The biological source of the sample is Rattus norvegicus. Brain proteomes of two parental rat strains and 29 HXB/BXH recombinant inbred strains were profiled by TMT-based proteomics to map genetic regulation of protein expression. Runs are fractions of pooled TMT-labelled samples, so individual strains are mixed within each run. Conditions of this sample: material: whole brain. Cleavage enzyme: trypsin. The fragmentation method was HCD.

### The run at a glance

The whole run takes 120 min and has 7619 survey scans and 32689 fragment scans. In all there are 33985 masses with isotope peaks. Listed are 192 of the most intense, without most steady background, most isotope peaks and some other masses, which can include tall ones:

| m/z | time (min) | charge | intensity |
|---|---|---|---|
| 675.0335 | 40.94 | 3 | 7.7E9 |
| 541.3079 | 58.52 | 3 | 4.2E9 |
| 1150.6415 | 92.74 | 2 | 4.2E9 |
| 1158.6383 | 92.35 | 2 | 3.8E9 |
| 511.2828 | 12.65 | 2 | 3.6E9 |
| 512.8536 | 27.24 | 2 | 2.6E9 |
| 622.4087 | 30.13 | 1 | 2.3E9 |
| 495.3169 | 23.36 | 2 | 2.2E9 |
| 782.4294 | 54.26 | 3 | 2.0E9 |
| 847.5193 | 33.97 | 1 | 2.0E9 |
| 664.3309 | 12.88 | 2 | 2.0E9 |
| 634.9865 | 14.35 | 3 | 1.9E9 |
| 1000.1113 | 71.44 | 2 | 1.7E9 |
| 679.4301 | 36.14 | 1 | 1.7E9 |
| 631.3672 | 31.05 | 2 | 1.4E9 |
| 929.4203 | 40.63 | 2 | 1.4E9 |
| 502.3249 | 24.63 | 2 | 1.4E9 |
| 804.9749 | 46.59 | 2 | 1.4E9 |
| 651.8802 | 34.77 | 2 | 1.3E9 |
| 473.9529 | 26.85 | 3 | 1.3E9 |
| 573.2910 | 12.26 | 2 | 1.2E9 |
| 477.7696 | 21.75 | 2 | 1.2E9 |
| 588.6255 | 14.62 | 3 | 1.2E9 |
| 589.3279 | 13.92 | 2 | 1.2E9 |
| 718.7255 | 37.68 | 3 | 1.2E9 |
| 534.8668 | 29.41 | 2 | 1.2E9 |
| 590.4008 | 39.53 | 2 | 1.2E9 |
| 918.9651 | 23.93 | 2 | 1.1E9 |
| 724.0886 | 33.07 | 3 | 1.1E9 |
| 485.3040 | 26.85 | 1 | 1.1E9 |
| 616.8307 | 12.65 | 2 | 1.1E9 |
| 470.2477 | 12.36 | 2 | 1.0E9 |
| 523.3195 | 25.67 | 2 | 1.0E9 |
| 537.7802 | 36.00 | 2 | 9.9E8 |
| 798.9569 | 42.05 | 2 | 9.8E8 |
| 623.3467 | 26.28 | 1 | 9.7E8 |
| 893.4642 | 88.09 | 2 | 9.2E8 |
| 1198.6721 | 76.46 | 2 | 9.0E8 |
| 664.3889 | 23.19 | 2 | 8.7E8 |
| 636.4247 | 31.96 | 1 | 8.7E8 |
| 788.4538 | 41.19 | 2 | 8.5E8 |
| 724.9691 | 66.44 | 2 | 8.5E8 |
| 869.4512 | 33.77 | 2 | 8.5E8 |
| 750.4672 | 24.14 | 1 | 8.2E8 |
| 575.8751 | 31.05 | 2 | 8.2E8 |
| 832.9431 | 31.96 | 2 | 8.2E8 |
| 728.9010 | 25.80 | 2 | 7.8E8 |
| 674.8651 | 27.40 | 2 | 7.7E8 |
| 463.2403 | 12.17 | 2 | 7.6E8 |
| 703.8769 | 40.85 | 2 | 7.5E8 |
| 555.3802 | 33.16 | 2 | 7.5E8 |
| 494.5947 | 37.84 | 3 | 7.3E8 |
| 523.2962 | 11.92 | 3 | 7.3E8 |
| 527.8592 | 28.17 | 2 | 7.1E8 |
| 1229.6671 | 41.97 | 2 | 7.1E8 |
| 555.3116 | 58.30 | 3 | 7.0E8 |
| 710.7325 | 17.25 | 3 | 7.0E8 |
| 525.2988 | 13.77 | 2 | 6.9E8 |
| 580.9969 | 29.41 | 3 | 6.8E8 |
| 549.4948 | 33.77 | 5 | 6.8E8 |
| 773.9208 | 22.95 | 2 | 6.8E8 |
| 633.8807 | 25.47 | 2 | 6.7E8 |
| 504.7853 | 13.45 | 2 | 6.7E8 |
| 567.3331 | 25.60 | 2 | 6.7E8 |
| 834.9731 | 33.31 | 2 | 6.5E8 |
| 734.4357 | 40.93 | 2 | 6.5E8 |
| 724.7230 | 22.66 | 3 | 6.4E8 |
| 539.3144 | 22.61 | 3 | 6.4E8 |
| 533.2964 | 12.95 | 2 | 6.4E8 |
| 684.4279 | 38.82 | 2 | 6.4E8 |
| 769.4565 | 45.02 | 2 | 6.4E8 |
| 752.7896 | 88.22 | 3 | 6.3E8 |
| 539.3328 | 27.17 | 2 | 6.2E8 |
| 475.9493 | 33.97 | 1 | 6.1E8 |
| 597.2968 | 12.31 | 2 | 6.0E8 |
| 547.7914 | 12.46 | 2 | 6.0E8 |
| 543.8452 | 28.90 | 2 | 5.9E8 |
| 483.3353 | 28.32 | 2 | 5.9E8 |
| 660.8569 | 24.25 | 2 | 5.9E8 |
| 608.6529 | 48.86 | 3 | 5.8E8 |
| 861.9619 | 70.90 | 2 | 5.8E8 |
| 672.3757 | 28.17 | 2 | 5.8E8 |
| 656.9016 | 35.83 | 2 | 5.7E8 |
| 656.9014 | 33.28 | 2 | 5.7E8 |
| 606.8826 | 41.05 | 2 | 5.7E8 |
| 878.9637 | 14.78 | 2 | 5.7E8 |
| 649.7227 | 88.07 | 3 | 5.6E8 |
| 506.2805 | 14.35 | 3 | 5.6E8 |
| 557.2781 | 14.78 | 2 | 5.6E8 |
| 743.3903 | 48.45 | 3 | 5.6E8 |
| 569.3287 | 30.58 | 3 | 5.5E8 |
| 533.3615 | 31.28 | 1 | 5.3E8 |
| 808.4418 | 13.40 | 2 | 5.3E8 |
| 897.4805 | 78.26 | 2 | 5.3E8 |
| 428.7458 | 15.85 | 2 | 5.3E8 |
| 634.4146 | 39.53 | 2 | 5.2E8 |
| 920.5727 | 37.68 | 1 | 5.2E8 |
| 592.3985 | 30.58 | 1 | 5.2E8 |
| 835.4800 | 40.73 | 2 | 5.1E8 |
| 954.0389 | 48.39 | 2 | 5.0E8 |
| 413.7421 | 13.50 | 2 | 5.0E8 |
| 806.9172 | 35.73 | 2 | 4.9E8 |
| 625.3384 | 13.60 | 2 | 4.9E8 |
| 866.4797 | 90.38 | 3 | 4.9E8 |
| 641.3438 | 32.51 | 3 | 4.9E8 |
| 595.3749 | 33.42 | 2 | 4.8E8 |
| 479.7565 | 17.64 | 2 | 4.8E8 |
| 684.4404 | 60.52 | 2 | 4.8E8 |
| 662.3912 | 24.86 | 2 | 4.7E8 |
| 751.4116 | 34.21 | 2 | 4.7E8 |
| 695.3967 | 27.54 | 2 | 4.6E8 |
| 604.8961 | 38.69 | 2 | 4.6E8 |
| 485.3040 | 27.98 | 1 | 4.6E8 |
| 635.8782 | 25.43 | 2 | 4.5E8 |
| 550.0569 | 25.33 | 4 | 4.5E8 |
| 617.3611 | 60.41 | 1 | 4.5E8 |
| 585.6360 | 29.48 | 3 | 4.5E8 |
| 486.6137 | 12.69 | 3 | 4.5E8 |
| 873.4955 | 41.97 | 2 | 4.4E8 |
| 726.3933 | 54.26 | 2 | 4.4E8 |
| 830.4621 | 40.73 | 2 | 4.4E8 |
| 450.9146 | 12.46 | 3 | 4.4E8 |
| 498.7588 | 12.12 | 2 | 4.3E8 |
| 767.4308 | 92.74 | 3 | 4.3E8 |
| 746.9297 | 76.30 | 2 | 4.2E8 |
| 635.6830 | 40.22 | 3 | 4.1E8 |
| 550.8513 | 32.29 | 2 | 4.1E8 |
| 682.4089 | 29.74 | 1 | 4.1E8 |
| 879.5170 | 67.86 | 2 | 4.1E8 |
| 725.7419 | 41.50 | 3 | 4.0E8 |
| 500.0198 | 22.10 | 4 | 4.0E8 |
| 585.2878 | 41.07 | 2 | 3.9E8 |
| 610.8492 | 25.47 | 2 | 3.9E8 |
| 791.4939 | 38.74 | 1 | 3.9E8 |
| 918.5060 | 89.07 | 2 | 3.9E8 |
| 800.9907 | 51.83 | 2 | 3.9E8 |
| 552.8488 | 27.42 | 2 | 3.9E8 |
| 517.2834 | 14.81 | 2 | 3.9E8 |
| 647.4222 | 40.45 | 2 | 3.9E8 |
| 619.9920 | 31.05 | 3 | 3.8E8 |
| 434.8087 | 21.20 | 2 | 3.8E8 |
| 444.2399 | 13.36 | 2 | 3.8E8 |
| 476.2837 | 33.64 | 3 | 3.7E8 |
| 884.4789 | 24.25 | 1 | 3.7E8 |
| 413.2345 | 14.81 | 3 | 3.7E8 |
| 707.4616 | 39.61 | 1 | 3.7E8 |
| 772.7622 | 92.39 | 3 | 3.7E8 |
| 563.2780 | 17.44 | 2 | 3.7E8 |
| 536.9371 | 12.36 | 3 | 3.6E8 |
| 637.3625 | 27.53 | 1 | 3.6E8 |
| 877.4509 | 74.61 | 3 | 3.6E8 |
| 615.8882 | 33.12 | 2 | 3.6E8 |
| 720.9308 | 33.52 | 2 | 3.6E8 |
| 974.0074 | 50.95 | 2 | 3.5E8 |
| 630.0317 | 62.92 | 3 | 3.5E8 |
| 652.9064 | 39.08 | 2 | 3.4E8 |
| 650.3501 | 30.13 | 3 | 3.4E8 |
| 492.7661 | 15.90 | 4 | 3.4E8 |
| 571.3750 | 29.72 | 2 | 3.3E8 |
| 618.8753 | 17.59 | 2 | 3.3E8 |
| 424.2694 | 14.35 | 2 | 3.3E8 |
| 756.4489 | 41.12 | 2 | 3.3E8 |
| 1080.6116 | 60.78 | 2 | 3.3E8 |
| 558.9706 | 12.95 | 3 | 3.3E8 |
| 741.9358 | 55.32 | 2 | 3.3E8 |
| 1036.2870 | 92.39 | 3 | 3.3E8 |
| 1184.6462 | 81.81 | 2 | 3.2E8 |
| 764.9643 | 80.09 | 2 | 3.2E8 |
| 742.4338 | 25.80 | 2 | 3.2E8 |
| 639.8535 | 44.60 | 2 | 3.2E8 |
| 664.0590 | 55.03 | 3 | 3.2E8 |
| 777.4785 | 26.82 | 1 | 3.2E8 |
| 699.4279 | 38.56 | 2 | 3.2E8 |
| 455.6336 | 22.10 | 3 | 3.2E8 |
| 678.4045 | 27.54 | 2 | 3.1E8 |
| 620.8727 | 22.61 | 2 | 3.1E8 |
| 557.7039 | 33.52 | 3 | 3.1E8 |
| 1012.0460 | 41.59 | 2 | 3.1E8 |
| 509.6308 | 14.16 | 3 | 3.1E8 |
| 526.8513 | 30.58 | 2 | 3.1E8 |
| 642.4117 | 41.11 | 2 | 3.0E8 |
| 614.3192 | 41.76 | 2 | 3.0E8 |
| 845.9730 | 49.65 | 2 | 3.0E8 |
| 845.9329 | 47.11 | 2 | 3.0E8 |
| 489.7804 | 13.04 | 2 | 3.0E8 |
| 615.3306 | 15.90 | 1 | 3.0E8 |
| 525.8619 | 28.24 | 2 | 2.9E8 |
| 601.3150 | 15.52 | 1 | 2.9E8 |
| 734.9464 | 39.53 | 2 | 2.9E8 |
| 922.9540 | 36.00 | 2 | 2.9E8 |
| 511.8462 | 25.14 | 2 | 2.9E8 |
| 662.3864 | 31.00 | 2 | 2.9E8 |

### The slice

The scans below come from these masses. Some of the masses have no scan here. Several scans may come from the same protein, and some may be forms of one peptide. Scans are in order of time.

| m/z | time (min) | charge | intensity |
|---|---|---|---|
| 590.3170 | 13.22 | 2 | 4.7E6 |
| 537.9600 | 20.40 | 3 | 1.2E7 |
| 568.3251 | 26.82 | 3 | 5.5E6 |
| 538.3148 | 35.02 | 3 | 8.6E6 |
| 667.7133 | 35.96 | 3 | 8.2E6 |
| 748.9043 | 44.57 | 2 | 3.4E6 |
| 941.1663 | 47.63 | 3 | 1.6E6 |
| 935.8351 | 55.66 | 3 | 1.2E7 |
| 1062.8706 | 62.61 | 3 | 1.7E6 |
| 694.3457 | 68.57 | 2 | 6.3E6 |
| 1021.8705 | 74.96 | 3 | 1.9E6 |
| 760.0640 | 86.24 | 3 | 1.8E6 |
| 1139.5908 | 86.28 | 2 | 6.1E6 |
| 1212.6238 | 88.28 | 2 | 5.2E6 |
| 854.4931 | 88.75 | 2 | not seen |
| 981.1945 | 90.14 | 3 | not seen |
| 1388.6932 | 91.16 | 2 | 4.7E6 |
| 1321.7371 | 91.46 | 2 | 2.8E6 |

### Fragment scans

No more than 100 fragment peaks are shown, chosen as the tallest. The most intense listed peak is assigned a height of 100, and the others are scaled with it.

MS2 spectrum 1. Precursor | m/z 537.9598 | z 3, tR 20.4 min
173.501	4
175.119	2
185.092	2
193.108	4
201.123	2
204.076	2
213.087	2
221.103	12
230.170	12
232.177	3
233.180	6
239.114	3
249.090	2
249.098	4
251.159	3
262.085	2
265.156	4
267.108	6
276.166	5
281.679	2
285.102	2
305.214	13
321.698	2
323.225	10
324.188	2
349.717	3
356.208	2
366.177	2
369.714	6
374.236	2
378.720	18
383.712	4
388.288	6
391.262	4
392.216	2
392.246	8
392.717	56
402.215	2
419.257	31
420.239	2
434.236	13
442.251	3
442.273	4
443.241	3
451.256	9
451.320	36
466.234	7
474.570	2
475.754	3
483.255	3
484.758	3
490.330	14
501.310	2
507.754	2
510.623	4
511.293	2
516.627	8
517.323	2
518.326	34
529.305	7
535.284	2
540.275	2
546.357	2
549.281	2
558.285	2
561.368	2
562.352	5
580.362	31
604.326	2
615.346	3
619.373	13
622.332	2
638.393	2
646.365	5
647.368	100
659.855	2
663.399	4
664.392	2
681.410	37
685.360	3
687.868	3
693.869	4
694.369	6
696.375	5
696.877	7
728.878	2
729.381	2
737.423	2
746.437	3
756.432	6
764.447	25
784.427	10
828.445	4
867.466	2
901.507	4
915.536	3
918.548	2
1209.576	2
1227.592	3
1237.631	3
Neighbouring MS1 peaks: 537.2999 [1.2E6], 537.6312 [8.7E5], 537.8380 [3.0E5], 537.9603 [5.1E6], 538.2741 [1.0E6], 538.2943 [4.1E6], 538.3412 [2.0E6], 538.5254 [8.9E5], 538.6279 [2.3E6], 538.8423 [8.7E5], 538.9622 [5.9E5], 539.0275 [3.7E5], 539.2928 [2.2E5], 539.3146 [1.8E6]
Identified fragments:
175.119,y1 +R
483.255,y8 2+
392.246,b1 +[TMTpro]-S
647.368,b4 +GTP
746.437,b5 +V
442.251,b6 2+ +H
276.166,y5-H2O 2+
619.373,a4
305.214,intact tag
Candidate sequences: {"[TMTpro]-SGTPVHC[Carbamidomethyl]PSPIR": 0.60}
Source protein: BAG family molecular chaperone regulator 3 (Bag3, A6IA08), if the peptide is right

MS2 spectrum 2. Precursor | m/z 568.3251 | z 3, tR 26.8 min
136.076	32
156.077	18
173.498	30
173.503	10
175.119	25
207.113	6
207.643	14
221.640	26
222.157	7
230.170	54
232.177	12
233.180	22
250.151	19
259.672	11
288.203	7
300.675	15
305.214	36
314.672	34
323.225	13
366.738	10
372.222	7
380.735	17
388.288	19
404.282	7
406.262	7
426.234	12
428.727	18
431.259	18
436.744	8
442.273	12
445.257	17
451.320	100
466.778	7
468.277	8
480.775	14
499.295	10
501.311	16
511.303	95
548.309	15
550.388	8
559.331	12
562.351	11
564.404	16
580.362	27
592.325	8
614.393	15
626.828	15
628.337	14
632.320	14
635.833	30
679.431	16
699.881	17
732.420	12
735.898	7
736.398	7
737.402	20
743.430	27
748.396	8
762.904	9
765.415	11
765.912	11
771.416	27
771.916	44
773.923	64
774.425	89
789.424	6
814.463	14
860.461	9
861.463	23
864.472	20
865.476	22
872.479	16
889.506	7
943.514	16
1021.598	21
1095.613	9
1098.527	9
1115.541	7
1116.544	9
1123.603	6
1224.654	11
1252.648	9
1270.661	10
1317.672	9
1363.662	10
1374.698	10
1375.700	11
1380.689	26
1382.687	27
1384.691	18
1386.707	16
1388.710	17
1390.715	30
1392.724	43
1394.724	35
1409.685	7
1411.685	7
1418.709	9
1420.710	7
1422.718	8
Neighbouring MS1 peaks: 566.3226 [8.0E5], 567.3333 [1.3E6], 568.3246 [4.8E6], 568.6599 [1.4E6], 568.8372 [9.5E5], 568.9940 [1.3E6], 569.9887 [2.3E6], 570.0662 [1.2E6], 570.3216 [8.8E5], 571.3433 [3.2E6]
Identified fragments:
451.320,y1 +K[TMTpro]
580.362,y2 +E
743.430,y3 +Y
814.463,y4 +A
943.514,y5 +E
259.672,b2 2+ +[TMTpro]-GR
380.735,b4 2+ +LE
889.506,b5 +E
445.257,b5 2+
480.775,b6 2+ +A
1123.603,b7 +Y
1252.648,b8 +E
626.828,b8 2+
562.351,y2-H2O
501.311,b2-NH3
614.393,b3-NH3
872.479,b5-NH3
436.744,b5-NH3 2+
1095.613,a7
1224.654,a8
136.076,immonium Y
305.214,intact tag
Candidate sequences: {"[TMTpro]-GRLEEAYEK[TMTpro]": 0.99}
Source protein: Exocyst complex component 4 (Exoc4, Q62824)

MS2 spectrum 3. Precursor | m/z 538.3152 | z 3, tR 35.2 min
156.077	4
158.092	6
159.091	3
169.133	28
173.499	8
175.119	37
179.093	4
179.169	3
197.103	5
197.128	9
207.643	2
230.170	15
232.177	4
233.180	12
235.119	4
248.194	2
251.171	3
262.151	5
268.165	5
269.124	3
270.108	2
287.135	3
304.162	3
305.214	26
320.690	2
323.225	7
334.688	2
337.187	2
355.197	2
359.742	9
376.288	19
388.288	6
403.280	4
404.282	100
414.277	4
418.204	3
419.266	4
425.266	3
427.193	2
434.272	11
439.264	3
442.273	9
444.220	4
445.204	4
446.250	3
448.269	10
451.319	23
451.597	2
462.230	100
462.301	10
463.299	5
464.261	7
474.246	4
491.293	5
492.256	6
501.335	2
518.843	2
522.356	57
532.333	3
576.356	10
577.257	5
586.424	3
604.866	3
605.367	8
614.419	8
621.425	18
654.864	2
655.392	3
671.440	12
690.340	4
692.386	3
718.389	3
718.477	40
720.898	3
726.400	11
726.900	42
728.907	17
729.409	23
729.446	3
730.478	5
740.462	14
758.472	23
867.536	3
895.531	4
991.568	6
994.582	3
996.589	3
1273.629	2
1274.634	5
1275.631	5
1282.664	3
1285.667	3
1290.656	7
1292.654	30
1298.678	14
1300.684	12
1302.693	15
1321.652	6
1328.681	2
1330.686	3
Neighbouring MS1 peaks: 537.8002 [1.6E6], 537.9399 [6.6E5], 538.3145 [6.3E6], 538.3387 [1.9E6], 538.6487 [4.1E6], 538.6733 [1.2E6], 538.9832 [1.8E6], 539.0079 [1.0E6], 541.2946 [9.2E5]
Identified fragments:
175.119,y1 +R
304.162,y2 +E
462.230,y4 +GT
577.257,y5 +D
690.340,y6 +I
491.293,b1 +[TMTpro]-W
462.301,b2 2+ +K[TMTpro]
518.843,b3 2+ +I
576.356,b4 2+ +D
604.866,b5 2+ +G
655.392,b6 2+ +T
158.092,y1-NH3
287.135,y2-NH3
444.220,y4-H2O
445.204,y4-NH3
463.299,a1
159.091,immonium W
305.214,intact tag
Candidate sequences: {"[TMTpro]-WK[TMTpro]IDGTER": 0.99}
Source protein: Ig kappa chain C region, B allele (P01835)

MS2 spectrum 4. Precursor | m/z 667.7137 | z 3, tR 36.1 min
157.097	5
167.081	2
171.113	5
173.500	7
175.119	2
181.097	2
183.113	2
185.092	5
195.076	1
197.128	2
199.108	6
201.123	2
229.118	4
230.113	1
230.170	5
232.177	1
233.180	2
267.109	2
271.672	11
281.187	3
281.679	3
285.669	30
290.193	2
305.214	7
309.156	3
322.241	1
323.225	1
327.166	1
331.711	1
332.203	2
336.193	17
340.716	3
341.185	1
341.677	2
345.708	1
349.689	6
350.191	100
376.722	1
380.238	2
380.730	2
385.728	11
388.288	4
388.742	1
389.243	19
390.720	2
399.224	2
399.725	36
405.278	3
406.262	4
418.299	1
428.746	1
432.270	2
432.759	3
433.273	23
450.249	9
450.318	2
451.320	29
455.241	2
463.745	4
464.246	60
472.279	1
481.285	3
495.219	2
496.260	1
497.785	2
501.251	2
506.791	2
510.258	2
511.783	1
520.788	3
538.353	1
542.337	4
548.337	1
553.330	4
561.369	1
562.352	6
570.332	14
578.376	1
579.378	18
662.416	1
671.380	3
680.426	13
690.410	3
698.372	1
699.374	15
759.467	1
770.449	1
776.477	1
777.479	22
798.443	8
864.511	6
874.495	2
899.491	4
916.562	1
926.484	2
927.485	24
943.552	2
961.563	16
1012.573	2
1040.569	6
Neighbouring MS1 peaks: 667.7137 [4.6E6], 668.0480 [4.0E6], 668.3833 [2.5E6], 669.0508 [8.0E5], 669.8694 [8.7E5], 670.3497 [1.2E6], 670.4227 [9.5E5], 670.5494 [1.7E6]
Identified fragments:
451.320,y1 +K[TMTpro]
579.378,y2 +Q
290.193,y2 2+
680.426,y3 +T
340.716,y3 2+
777.479,y4 +P
389.243,y4 2+
864.511,y5 +S
432.759,y5 2+
961.563,y6 +P
481.285,y6 2+
433.273,b1 +[TMTpro]-Q
570.332,b2 +H
285.669,b2 2+
699.374,b3 +E
350.191,b3 2+
798.443,b4 +V
399.725,b4 2+
927.485,b5 +E
464.246,b5 2+
1040.569,b6 +I
520.788,b6 2+
561.369,y2-H2O
562.352,y2-NH3
281.679,y2-NH3 2+
662.416,y3-H2O
331.711,y3-H2O 2+
332.203,y3-NH3 2+
759.467,y4-H2O
380.238,y4-H2O 2+
380.730,y4-NH3 2+
943.552,y6-H2O
472.279,y6-H2O 2+
341.185,b3-H2O 2+
341.677,b3-NH3 2+
390.720,b4-H2O 2+
455.241,b5-H2O 2+
511.783,b6-H2O 2+
405.278,a1
542.337,a2
671.380,a3
770.449,a4
899.491,a5
1012.573,a6
157.097,internal-PS-CO
167.081,internal-PS-H2O
171.113,internal-PT-CO
181.097,internal-PT-H2O
185.092,internal-PS
199.108,internal-PT
201.123,internal-EV-CO
229.118,internal-EV
230.113,internal-TQ
267.109,internal-HE
309.156,internal-PTQ-H2O
327.166,internal-PTQ
495.219,internal-HEVE
305.214,intact tag
Candidate sequences: {"[TMTpro]-QHEVEIPSPTQK[TMTpro]": 0.99}
Source protein: 3',5'-cyclic-AMP phosphodiesterase 4D (Pde4d, P14270)

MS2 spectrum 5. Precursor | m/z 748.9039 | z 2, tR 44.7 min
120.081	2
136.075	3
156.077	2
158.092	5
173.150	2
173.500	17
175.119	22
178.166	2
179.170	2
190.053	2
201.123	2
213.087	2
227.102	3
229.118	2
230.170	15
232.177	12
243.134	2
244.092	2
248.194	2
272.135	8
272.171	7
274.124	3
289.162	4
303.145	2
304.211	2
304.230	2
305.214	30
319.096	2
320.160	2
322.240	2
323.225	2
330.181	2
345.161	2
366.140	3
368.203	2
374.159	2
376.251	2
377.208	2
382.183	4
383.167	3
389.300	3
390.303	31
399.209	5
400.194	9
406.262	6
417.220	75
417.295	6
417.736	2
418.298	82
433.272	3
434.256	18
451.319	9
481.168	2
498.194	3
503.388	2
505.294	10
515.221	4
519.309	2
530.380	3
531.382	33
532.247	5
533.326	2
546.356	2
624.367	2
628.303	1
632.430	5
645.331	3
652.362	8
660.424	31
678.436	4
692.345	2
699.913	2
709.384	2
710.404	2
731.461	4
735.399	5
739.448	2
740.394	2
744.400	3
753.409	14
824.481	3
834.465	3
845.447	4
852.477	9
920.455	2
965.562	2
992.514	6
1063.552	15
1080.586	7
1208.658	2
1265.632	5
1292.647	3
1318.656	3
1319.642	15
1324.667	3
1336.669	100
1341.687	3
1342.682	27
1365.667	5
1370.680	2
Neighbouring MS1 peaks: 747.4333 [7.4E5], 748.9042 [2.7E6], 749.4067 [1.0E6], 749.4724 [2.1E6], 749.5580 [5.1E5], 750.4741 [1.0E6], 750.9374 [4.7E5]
Identified fragments:
175.119,y1 +R
289.162,y2 +N
417.220,y3 +Q
532.247,y4 +D
645.331,y5 +I
744.400,y6 +V
845.447,y7 +T
992.514,y8 +F
1063.552,y9 +A
434.256,b1 +[TMTpro]-E
505.294,b2 +A
652.362,b3 +F
753.409,b4 +T
852.477,b5 +V
965.562,b6 +I
1080.586,b7 +D
1208.658,b8 +Q
158.092,y1-NH3
272.135,y2-NH3
399.209,y3-H2O
400.194,y3-NH3
515.221,y4-NH3
628.303,y5-NH3
735.399,b4-H2O
834.465,b5-H2O
406.262,a1
624.367,a3
824.481,a5
740.394,p-NH3 2+
320.160,internal-AFT
120.081,immonium F
305.214,intact tag
Candidate sequences: {"[TMTpro]-EAFTVIDQNR": 0.99}
Source protein: Myosin regulatory light chain 11 (Myl11, P04466)

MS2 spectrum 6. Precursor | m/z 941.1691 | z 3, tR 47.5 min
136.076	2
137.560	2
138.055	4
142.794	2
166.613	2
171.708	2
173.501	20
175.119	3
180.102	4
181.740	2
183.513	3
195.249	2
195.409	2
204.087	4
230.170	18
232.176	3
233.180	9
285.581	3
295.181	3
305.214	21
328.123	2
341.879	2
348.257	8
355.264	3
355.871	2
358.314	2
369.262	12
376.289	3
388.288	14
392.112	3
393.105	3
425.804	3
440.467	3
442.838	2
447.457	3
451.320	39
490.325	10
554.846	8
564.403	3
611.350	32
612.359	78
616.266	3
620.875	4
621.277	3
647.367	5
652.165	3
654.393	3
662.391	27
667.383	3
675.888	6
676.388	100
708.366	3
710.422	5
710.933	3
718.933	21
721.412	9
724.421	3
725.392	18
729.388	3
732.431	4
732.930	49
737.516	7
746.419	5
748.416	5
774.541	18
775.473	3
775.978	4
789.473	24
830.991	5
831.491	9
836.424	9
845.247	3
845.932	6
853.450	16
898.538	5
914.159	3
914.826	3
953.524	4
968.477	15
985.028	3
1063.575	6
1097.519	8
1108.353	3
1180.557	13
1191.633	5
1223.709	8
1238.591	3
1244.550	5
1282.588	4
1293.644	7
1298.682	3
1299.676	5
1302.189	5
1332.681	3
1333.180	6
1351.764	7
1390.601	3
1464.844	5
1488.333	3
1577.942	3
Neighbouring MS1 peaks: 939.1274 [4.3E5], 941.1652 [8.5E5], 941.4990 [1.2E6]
Identified fragments:
451.320,y1 +K[TMTpro]
611.350,y2 +C[Carbamidomethyl]
725.392,y3 +N
853.450,y4 +Q
968.477,y5 +D
1097.519,y6 +E
1244.550,y7 +M[Oxidation]
737.516,b1 +[TMTpro]-K[TMTpro]
369.262,b1 2+
425.804,b2 2+ +L
490.325,b3 2+ +E
554.846,b4 2+ +E
1223.709,b5 +D
612.359,b5 2+
1351.764,b6 +Q
676.388,b6 2+
1464.844,b7 +I
732.930,b7 2+
1577.942,b8 +I
789.473,b8 2+
985.028,b11 2+ +M[Oxidation]ED
708.366,y3-NH3
836.424,y4-NH3
1180.557,y7-CH4SO
1293.644,y8-CH4SO
667.383,b6-H2O 2+
724.421,b7-NH3 2+
392.112,internal-M[Oxidation]ED
305.214,intact tag
Candidate sequences: {"[TMTpro]-K[TMTpro]LEEDQIIM[Oxidation]EDQNC[Carbamidomethyl]K[TMTpro]": 0.99}
Source protein: Myosin-9 (Myh9, Q62812)

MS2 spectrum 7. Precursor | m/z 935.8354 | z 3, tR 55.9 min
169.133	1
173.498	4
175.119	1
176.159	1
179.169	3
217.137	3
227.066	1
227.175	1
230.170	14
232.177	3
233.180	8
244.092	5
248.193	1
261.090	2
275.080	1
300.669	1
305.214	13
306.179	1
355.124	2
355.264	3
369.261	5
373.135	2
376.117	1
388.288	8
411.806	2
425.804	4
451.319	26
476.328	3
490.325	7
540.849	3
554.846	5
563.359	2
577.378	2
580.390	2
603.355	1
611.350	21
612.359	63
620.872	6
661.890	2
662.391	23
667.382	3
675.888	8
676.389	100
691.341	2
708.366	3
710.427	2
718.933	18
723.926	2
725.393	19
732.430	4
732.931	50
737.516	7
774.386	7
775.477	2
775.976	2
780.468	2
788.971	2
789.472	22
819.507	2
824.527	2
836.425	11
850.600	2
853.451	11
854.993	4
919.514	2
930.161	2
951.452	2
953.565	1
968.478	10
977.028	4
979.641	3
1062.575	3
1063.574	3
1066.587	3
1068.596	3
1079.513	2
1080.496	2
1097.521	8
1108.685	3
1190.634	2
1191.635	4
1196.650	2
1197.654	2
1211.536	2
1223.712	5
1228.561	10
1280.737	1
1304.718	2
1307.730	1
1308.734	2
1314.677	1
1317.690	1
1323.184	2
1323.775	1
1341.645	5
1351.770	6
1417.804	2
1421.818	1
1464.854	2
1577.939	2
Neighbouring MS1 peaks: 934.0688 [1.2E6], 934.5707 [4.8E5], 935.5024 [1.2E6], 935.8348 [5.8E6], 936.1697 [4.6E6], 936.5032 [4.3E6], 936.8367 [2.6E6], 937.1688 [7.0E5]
Compared with scan 6, this peptide measures about 16.00 Da lighter. Shared peaks include scan 6's b8, b8 2+, y1, y2, y3, y4, y5 and y6. Shifted by that mass, divided by the ion's charge: that scan's b11 2+ to 977.028, y7 to 1228.561.
Identified fragments:
451.319,y1 +K[TMTpro]
611.350,y2 +C[Carbamidomethyl]
306.179,y2 2+
725.393,y3 +N
853.451,y4 +Q
968.478,y5 +D
1097.521,y6 +E
1228.561,y7 +M
1341.645,y8 +I
737.516,b1 +[TMTpro]-K[TMTpro]
369.261,b1 2+
850.600,b2 +L
425.804,b2 2+
979.641,b3 +E
490.325,b3 2+
1108.685,b4 +E
554.846,b4 2+
1223.712,b5 +D
612.359,b5 2+
1351.770,b6 +Q
676.389,b6 2+
1464.854,b7 +I
732.931,b7 2+
1577.939,b8 +I
789.472,b8 2+
854.993,b9 2+ +M
919.514,b10 2+ +E
977.028,b11 2+ +D
708.366,y3-NH3
836.425,y4-NH3
951.452,y5-NH3
1079.513,y6-H2O
1080.496,y6-NH3
1211.536,y7-NH3
603.355,b5-H2O 2+
667.382,b6-H2O 2+
723.926,b7-H2O 2+
780.468,b8-H2O 2+
1323.775,a6
930.161,p-NH3 3+
227.175,internal-II
244.092,internal-DQ
261.090,internal-ME
275.080,internal-NC[Carbamidomethyl]
355.124,internal-EDQ-H2O
373.135,internal-EDQ
376.117,internal-MED
305.214,intact tag
Candidate sequences: {"[TMTpro]-K[TMTpro]LEEDQIIMEDQNC[Carbamidomethyl]K[TMTpro]": 0.99}
Source protein: Myosin-9 (Myh9, Q62812)

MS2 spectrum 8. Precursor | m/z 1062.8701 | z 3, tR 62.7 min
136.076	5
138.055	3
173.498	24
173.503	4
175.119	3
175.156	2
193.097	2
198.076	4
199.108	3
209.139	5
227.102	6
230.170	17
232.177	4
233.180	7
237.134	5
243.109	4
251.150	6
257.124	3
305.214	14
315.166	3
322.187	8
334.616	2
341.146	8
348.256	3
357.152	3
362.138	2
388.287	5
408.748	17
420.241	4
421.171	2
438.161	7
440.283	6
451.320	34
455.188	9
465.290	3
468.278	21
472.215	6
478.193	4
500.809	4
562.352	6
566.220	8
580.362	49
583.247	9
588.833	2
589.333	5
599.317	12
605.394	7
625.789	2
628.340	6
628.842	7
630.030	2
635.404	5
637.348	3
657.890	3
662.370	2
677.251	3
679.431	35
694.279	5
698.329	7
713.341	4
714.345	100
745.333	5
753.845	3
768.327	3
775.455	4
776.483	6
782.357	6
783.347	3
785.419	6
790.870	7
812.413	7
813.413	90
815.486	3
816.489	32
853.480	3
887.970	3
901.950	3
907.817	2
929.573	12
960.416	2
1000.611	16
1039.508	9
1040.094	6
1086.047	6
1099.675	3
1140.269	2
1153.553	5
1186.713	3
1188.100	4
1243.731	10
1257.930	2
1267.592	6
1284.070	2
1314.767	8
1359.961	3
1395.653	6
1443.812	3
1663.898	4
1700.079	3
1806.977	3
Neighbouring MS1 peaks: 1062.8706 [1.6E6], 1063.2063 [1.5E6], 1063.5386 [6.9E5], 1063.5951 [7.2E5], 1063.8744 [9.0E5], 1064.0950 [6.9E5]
Identified fragments:
451.320,y1 +K[TMTpro]
580.362,y2 +E
679.431,y3 +V
816.489,y4 +H
408.748,y4 2+
929.573,y5 +L
465.290,y5 2+
1000.611,y6 +A
500.809,y6 2+
1099.675,y7 +V
1186.713,y8 +S
1243.731,y9 +G
1314.767,y10 +A
657.890,y10 2+
1443.812,y11 +E
1663.898,y13 +GY
468.278,b1 +[TMTpro]-Y
599.317,b2 +M
714.345,b3 +D
813.413,b4 +V
1039.508,b6 +PE
1153.553,b7 +N
1267.592,b8 +N
1395.653,b9 +Q
562.352,y2-H2O
887.970,y14-NH3 2+
440.283,a1
785.419,a4
199.108,internal-PE-CO
209.139,internal-HV-CO
227.102,internal-PE
237.134,internal-HV
243.109,internal-NQ
251.150,internal-LH
257.124,internal-QQ
315.166,internal-AGSV
322.187,internal-ALH
341.146,internal-PEN
357.152,internal-NNQ
421.171,internal-GYEA
455.188,internal-PENN
478.193,internal-QGYE
583.247,internal-PENNQ
136.076,immonium Y
305.214,intact tag
Candidate sequences: {"[TMTpro]-YMDVPENNQQGYEAGSVALHVEK[TMTpro]": 0.99}
Source protein: dipeptidyl-peptidase IV (Dpp9, A0A8I6GBE0)

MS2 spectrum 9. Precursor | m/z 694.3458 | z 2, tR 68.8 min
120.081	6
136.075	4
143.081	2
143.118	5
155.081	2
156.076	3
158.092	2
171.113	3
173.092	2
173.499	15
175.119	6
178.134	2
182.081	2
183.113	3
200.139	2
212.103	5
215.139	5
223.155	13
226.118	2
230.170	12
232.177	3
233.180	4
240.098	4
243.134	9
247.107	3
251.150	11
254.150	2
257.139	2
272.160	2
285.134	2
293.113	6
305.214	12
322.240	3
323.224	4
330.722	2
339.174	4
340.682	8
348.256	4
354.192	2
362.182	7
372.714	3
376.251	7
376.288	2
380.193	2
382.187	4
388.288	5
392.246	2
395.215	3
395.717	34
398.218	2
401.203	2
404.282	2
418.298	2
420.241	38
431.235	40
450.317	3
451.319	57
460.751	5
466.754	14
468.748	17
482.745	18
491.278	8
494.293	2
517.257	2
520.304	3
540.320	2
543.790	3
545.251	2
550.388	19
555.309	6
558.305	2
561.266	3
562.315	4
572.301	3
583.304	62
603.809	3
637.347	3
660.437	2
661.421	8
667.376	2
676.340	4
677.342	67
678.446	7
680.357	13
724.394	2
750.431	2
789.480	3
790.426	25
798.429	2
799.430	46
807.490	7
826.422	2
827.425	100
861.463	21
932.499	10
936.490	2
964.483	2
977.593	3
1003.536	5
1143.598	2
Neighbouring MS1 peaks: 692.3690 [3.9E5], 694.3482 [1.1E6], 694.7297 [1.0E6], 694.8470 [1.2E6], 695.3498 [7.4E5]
Identified fragments:
182.081,y1 +Y
561.266,y4 +HIE
420.241,b1 +[TMTpro]-D
583.304,b2 +Y
680.357,b3 +P
827.425,b4 +F
964.483,b5 +H
482.745,b5 2+
603.809,b7 2+ +IE
293.113,y2-H2O
392.246,a1
555.309,a2
799.430,a4
936.490,a5
362.182,internal-HIE-H2O
380.193,internal-HIE
382.187,internal-PFH
398.218,internal-FHI
545.251,internal-YPFH
120.081,immonium F
136.075,immonium Y
305.214,intact tag
Candidate sequences: {"[TMTpro]-DYPFHIEY": 0.85}
Source protein: 1,5-anhydro-D-fructose reductase (Akr1e2, Q5U1Y4)

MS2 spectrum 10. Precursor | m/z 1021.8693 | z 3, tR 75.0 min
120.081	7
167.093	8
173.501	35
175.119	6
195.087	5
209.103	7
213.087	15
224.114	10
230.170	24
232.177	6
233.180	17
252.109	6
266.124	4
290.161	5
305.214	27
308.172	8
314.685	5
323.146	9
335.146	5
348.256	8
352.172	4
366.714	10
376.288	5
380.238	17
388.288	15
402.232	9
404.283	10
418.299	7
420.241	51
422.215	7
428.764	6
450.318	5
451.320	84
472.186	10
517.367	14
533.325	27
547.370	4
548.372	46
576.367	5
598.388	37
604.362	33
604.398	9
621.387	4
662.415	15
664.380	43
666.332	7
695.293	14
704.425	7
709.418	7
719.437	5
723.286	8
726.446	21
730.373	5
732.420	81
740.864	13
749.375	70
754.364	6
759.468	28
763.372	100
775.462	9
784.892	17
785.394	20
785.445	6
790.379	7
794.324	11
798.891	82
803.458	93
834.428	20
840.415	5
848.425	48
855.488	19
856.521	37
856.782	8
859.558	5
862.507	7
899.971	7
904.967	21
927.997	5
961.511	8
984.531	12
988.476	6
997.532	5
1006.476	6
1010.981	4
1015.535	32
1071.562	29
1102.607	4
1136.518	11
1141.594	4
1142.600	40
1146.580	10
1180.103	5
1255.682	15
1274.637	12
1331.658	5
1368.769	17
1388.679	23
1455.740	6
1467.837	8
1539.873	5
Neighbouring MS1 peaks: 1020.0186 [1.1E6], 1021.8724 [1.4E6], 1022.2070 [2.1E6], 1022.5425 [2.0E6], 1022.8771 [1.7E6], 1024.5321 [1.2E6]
Identified fragments:
451.320,y1 +K[TMTpro]
598.388,y2 +F
726.446,y3 +Q
855.488,y4 +E
984.531,y5 +E
1071.562,y6 +S
1142.600,y7 +A
1255.682,y8 +I
1368.769,y9 +L
1467.837,y10 +V
420.241,b1 +[TMTpro]-D
533.325,b2 +L
604.362,b3 +A
732.420,b4 +Q
803.458,b5 +A
1015.535,b7 +PD
1146.580,b8 +M
1274.637,b9 +Q
1331.658,b10 +G
1388.679,b11 +G
763.372,b12 2+ +H
798.891,b13 2+ +A
848.425,b14 2+ +V
904.967,b15 2+ +L
961.511,b16 2+ +I
709.418,y3-NH3
785.445,b5-H2O
997.532,b7-H2O
754.364,b12-H2O 2+
790.379,b13-NH3 2+
576.367,a3
704.425,a4
775.462,a5
167.093,internal-GH-CO
195.087,internal-GH
209.103,internal-HA
213.087,internal-PD
252.109,internal-GGH
266.124,internal-GHA
308.172,internal-HAV
323.146,internal-GGHA
472.186,internal-PDMQ
120.081,immonium F
305.214,intact tag
Candidate sequences: {"[TMTpro]-DLAQAPDMQGGHAVLIASEEQFK[TMTpro]": 0.99}
Source protein: Lethal(2) giant larvae protein homolog 1 (Llgl1, Q8K4K5)

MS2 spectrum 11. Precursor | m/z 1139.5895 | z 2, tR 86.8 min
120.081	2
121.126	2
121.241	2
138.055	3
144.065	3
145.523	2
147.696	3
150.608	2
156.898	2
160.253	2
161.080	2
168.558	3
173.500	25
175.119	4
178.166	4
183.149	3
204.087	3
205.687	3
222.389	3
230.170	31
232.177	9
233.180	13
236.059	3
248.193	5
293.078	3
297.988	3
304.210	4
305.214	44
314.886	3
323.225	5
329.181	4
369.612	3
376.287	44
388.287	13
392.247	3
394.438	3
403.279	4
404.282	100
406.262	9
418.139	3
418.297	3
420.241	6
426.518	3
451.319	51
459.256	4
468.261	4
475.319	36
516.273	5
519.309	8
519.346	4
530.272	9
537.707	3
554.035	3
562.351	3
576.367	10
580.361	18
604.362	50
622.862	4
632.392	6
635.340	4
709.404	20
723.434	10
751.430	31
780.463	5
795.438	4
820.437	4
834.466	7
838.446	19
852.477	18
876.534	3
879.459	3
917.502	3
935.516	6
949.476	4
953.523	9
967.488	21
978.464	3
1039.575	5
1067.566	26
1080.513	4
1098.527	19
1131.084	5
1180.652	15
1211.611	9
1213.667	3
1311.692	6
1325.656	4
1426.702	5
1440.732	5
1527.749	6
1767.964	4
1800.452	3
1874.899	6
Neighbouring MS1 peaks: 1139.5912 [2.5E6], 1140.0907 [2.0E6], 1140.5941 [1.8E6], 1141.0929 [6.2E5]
Identified fragments:
451.319,y1 +K[TMTpro]
580.361,y2 +E
709.404,y3 +E
838.446,y4 +E
967.488,y5 +E
1098.527,y6 +M
1211.611,y7 +L
1325.656,y8 +N
1426.702,y9 +T
1527.749,y10 +T
1874.899,y13 +AEF
404.282,b1 +[TMTpro]-V
475.319,b2 +A
604.362,b3 +E
751.430,b4 +F
852.477,b5 +T
953.523,b6 +T
1067.566,b7 +N
1180.652,b8 +L
1311.692,b9 +M
1440.732,b10 +E
562.351,y2-H2O
820.437,y4-H2O
949.476,y5-H2O
1080.513,y6-H2O
834.466,b5-H2O
935.516,b6-H2O
376.287,a1
576.367,a3
723.434,a4
1039.575,a7
1131.084,p-NH3 2+
329.181,internal-TNL
120.081,immonium F
305.214,intact tag
Candidate sequences: {"[TMTpro]-VAEFTTNLMEEEEK[TMTpro]": 0.99}
Source protein: a variant or close relative of Myosin-9 (Myh9, Q62812)

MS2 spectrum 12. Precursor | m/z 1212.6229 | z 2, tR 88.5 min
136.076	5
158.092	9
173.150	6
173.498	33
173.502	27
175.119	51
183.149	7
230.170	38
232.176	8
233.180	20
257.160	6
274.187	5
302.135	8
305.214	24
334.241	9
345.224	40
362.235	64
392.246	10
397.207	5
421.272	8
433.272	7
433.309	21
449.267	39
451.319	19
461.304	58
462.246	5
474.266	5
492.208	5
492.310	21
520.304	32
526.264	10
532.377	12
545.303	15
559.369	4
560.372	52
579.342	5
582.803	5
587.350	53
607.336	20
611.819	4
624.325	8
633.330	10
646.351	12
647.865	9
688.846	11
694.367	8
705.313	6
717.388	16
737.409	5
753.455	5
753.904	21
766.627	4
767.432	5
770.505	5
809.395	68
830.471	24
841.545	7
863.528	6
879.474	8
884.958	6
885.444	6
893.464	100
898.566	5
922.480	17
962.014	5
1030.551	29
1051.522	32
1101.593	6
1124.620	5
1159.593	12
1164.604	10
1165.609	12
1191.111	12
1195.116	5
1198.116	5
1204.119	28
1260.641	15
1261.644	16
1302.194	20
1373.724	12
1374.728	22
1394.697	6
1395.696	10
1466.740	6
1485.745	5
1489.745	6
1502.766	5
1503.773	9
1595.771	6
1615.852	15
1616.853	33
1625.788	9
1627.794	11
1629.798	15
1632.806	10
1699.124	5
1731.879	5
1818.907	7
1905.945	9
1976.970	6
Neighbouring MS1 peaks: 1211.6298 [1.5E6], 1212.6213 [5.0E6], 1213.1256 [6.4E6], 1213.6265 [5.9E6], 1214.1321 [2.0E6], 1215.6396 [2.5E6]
Identified fragments:
175.119,y1 +R
274.187,y2 +V
345.224,y3 +A
474.266,y4 +E
545.303,y5 +A
646.351,y6 +T
717.388,y7 +A
830.471,y8 +L
1030.551,y10 +AE
1159.593,y11 +E
1260.641,y12 +T
1373.724,y13 +L
1502.766,y14 +E
1615.852,y15 +L
362.235,b1 +[TMTpro]-G
449.267,b2 +S
520.304,b3 +A
607.336,b4 +S
694.367,b5 +S
809.395,b6 +D
922.480,b7 +L
1051.522,b8 +E
1164.604,b9 +L
1394.697,b11 +TE
158.092,y1-NH3
257.160,y2-NH3
1485.745,y14-NH3
334.241,a1
421.272,a2
492.310,a3
579.342,a4
1204.119,p-NH3 2+
302.135,internal-TEA
305.214,intact tag
1165.609,b9 isotope
1261.644,y12 isotope
1395.696,b11 isotope
Candidate sequences: {"[TMTpro]-GSASSDLELTEAELATAEAVR": 0.99}
Source protein: Cytosolic 10-formyltetrahydrofolate dehydrogenase (Aldh1l1, P28037)

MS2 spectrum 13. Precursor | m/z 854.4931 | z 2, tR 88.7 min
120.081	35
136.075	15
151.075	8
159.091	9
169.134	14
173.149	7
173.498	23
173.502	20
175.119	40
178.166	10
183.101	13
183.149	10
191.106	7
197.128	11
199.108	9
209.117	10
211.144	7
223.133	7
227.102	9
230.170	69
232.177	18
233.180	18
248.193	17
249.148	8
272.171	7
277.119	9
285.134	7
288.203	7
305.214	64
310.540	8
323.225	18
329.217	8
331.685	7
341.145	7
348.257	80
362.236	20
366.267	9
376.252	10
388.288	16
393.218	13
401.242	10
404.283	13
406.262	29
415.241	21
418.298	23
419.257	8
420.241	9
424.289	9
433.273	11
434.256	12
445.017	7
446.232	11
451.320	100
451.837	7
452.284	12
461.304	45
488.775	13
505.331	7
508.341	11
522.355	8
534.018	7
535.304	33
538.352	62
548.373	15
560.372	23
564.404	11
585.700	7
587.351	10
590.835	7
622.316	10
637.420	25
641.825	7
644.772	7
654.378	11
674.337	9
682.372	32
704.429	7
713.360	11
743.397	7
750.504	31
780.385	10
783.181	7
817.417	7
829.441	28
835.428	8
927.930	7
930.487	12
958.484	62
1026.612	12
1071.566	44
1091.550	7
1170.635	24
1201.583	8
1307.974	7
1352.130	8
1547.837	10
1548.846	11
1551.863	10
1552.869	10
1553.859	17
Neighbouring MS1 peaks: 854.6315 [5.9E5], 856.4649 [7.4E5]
Identified fragments:
451.320,y1 +K[TMTpro]
538.352,y2 +S
637.420,y3 +V
750.504,y4 +L
1026.612,y6 +FE
587.351,y7 2+ +F
406.262,b1 +[TMTpro]-T
535.304,b2 +E
682.372,b3 +F
829.441,b4 +F
958.484,b5 +E
1071.566,b6 +L
1170.635,b7 +V
654.378,a3
930.487,a5
120.081,immonium F
305.214,intact tag
Candidate sequences: {"[TMTpro]-TEFFELVSK[TMTpro]": 0.99}
Source protein: Dual 3',5'-cyclic-AMP and -GMP phosphodiesterase 11A (Pde11a, Q8VID6)

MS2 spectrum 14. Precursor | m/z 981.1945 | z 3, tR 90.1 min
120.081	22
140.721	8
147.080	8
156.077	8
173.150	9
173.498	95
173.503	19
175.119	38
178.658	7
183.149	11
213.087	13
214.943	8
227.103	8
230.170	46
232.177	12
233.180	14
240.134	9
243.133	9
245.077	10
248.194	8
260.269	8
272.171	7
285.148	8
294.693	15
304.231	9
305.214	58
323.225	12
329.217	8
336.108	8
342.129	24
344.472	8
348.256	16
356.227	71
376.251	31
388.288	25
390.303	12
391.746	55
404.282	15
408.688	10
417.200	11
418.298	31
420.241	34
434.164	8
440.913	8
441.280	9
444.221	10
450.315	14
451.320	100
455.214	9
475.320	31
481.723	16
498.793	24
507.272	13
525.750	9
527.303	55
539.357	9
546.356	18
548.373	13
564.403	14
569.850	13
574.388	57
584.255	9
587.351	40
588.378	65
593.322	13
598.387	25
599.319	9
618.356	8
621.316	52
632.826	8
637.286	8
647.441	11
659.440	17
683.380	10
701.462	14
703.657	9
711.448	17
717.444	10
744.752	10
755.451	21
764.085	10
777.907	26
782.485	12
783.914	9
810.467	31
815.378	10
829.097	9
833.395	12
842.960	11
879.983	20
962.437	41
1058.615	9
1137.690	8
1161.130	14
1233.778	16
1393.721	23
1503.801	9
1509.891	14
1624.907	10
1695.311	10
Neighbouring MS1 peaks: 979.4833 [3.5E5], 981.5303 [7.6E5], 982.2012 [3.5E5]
Identified fragments:
175.119,y1 +R
587.351,y5
1233.778,y8 +TLK[TMTpro]
1509.891,y10 +FE
755.451,y10 2+
1624.907,y11 +D
1161.130,y17 2+
420.241,b1 +[TMTpro]-D
507.272,b2 +S
621.316,b3 +N
833.395,b5 +PD
962.437,b6 +E
815.378,b5-H2O
593.322,a3
120.081,immonium F
305.214,intact tag
Candidate sequences: {"[TMTpro]-DSNPDEIEIDFETLK[TMTpro]PTTLR": 0.99}
Source protein: Brd3 protein (Brd3, A0A0G2K5C4)

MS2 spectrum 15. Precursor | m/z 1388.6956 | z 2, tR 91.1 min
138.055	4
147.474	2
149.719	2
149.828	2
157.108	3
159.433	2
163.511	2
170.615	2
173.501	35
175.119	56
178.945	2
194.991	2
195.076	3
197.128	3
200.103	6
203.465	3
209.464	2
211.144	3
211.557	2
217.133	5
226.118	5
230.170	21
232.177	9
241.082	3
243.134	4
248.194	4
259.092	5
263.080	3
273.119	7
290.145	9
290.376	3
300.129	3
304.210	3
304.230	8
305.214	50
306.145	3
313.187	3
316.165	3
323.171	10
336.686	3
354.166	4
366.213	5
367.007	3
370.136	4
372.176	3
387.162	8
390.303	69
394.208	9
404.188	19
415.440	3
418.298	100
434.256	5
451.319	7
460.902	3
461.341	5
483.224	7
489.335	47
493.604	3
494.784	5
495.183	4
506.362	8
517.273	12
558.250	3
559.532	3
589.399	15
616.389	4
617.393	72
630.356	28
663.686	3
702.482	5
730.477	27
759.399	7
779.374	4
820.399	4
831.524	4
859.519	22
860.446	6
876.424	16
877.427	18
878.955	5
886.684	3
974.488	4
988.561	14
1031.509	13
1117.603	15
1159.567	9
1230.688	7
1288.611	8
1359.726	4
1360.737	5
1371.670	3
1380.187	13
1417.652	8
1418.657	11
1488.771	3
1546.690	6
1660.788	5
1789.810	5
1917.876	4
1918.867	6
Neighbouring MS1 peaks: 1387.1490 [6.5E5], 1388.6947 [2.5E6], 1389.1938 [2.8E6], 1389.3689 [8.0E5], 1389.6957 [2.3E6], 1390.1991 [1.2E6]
Identified fragments:
175.119,y1 +R
290.145,y2 +D
404.188,y3 +N
517.273,y4 +I
630.356,y5 +L
759.399,y6 +E
860.446,y7 +T
974.488,y8 +N
1031.509,y9 +G
1159.567,y10 +Q
1288.611,y11 +E
1417.652,y12 +E
1546.690,y13 +E
1917.876,y16 +EEL
418.298,b1 +[TMTpro]-I
489.335,b2 +A
617.393,b3 +Q
730.477,b4 +L
859.519,b5 +E
988.561,b6 +E
1117.603,b7 +E
1230.688,b8 +L
1359.726,b9 +E
1488.771,b10 +E
157.108,y1-H2O
273.119,y2-NH3
387.162,y3-NH3
390.303,a1
461.341,a2
589.399,a3
702.482,a4
831.524,a5
1380.187,p-NH3 2+
200.103,internal-AQ
241.082,internal-EE-H2O
243.134,internal-LE
259.092,internal-EE
300.129,internal-QGN
313.187,internal-AQL
354.166,internal-LEE-H2O
372.176,internal-LEE
305.214,intact tag
1360.737,b9 isotope
1418.657,y12 isotope
1918.867,y16 isotope
Candidate sequences: {"[TMTpro]-IAQLEEELEEEQGNTELINDR": 0.99}
Source protein: a variant or close relative of Myosin-9 (Myh9, Q62812)

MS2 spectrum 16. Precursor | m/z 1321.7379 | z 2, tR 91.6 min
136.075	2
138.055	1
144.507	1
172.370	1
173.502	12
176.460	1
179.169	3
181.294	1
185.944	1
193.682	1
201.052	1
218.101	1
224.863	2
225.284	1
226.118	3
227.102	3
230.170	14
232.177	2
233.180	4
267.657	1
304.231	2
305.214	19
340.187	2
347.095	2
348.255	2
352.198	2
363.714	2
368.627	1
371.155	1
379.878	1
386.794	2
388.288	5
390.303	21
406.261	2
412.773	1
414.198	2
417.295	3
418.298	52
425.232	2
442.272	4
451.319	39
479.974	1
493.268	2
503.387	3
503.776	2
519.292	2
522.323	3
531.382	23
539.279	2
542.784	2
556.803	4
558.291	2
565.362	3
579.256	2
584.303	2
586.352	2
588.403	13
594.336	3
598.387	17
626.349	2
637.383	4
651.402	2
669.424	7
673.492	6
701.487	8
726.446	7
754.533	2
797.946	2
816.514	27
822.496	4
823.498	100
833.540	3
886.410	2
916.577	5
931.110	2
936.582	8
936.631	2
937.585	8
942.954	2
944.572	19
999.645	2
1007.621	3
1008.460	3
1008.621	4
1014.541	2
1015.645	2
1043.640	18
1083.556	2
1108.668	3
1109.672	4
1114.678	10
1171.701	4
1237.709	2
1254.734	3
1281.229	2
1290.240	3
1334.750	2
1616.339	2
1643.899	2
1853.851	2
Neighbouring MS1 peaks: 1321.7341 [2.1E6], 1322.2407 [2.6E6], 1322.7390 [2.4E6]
Identified fragments:
451.319,y1 +K[TMTpro]
598.387,y2 +F
669.424,y3 +A
726.446,y4 +G
823.498,y5 +P
936.582,y6 +L
1007.621,y7 +A
1108.668,y8 +T
1237.709,y9 +E
418.298,b1 +[TMTpro]-I
531.382,b2 +I
588.403,b3 +G
701.487,b4 +L
816.514,b5 +D
944.572,b6 +Q
1043.640,b7 +V
1114.678,b8 +A
1171.701,b9 +G
1254.734,b10-CH4SO
390.303,a1
503.387,a2
673.492,a4
916.577,a6
1015.645,a7
226.118,internal-PGA
414.198,internal-GLDQ
305.214,intact tag
937.585,y6 isotope
1109.672,y8 isotope
Candidate sequences: {"[TMTpro]-IIGLDQVAGM[Oxidation]SETALPGAFK[TMTpro]": 0.99}
Source protein: Myosin-9 (Myh9, Q62812)

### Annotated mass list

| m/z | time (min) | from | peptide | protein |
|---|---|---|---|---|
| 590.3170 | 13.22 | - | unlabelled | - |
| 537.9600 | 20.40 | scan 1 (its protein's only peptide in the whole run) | [TMTpro]-SGTPVHC[Carbamidomethyl]PSPIR (uncertain) | Bag3, if the peptide is right (rests on one peptide) |
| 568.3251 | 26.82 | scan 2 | [TMTpro]-GRLEEAYEK[TMTpro] | Exoc4 |
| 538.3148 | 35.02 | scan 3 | [TMTpro]-WK[TMTpro]IDGTER | Ig kappa chain C region, B allele (P01835) |
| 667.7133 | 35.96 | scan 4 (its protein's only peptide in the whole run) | [TMTpro]-QHEVEIPSPTQK[TMTpro] | Pde4d (rests on one peptide) |
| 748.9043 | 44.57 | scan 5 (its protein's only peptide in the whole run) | [TMTpro]-EAFTVIDQNR | Myl11 (rests on one peptide) |
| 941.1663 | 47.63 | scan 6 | [TMTpro]-K[TMTpro]LEEDQIIM[Oxidation]EDQNC[Carbamidomethyl]K[TMTpro] | Myh9 |
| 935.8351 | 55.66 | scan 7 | [TMTpro]-K[TMTpro]LEEDQIIMEDQNC[Carbamidomethyl]K[TMTpro] | Myh9 |
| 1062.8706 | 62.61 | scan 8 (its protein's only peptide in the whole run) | [TMTpro]-YMDVPENNQQGYEAGSVALHVEK[TMTpro] | Dpp9 (rests on one peptide) |
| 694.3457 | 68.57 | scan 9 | [TMTpro]-DYPFHIEY | Akr1e2 |
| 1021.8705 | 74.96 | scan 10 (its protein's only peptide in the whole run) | [TMTpro]-DLAQAPDMQGGHAVLIASEEQFK[TMTpro] | Llgl1 (rests on one peptide) |
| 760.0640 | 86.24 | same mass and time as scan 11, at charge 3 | [TMTpro]-VAEFTTNLMEEEEK[TMTpro] | a variant or close relative of Myh9 |
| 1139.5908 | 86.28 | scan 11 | [TMTpro]-VAEFTTNLMEEEEK[TMTpro] | a variant or close relative of Myh9 |
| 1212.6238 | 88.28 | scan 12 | [TMTpro]-GSASSDLELTEAELATAEAVR | Aldh1l1 |
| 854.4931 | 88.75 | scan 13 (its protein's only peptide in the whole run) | [TMTpro]-TEFFELVSK[TMTpro] | Pde11a (rests on one peptide) |
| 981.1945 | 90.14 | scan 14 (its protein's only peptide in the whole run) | [TMTpro]-DSNPDEIEIDFETLK[TMTpro]PTTLR | Brd3 (rests on one peptide) |
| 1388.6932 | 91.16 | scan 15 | [TMTpro]-IAQLEEELEEEQGNTELINDR | a variant or close relative of Myh9 |
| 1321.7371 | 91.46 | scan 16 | [TMTpro]-IIGLDQVAGM[Oxidation]SETALPGAFK[TMTpro] | Myh9 |

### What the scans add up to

- Scans 6, 7, 11, 15 and 16: 4 peptides of Myosin-9 (Myh9, Q62812) or of its close relatives.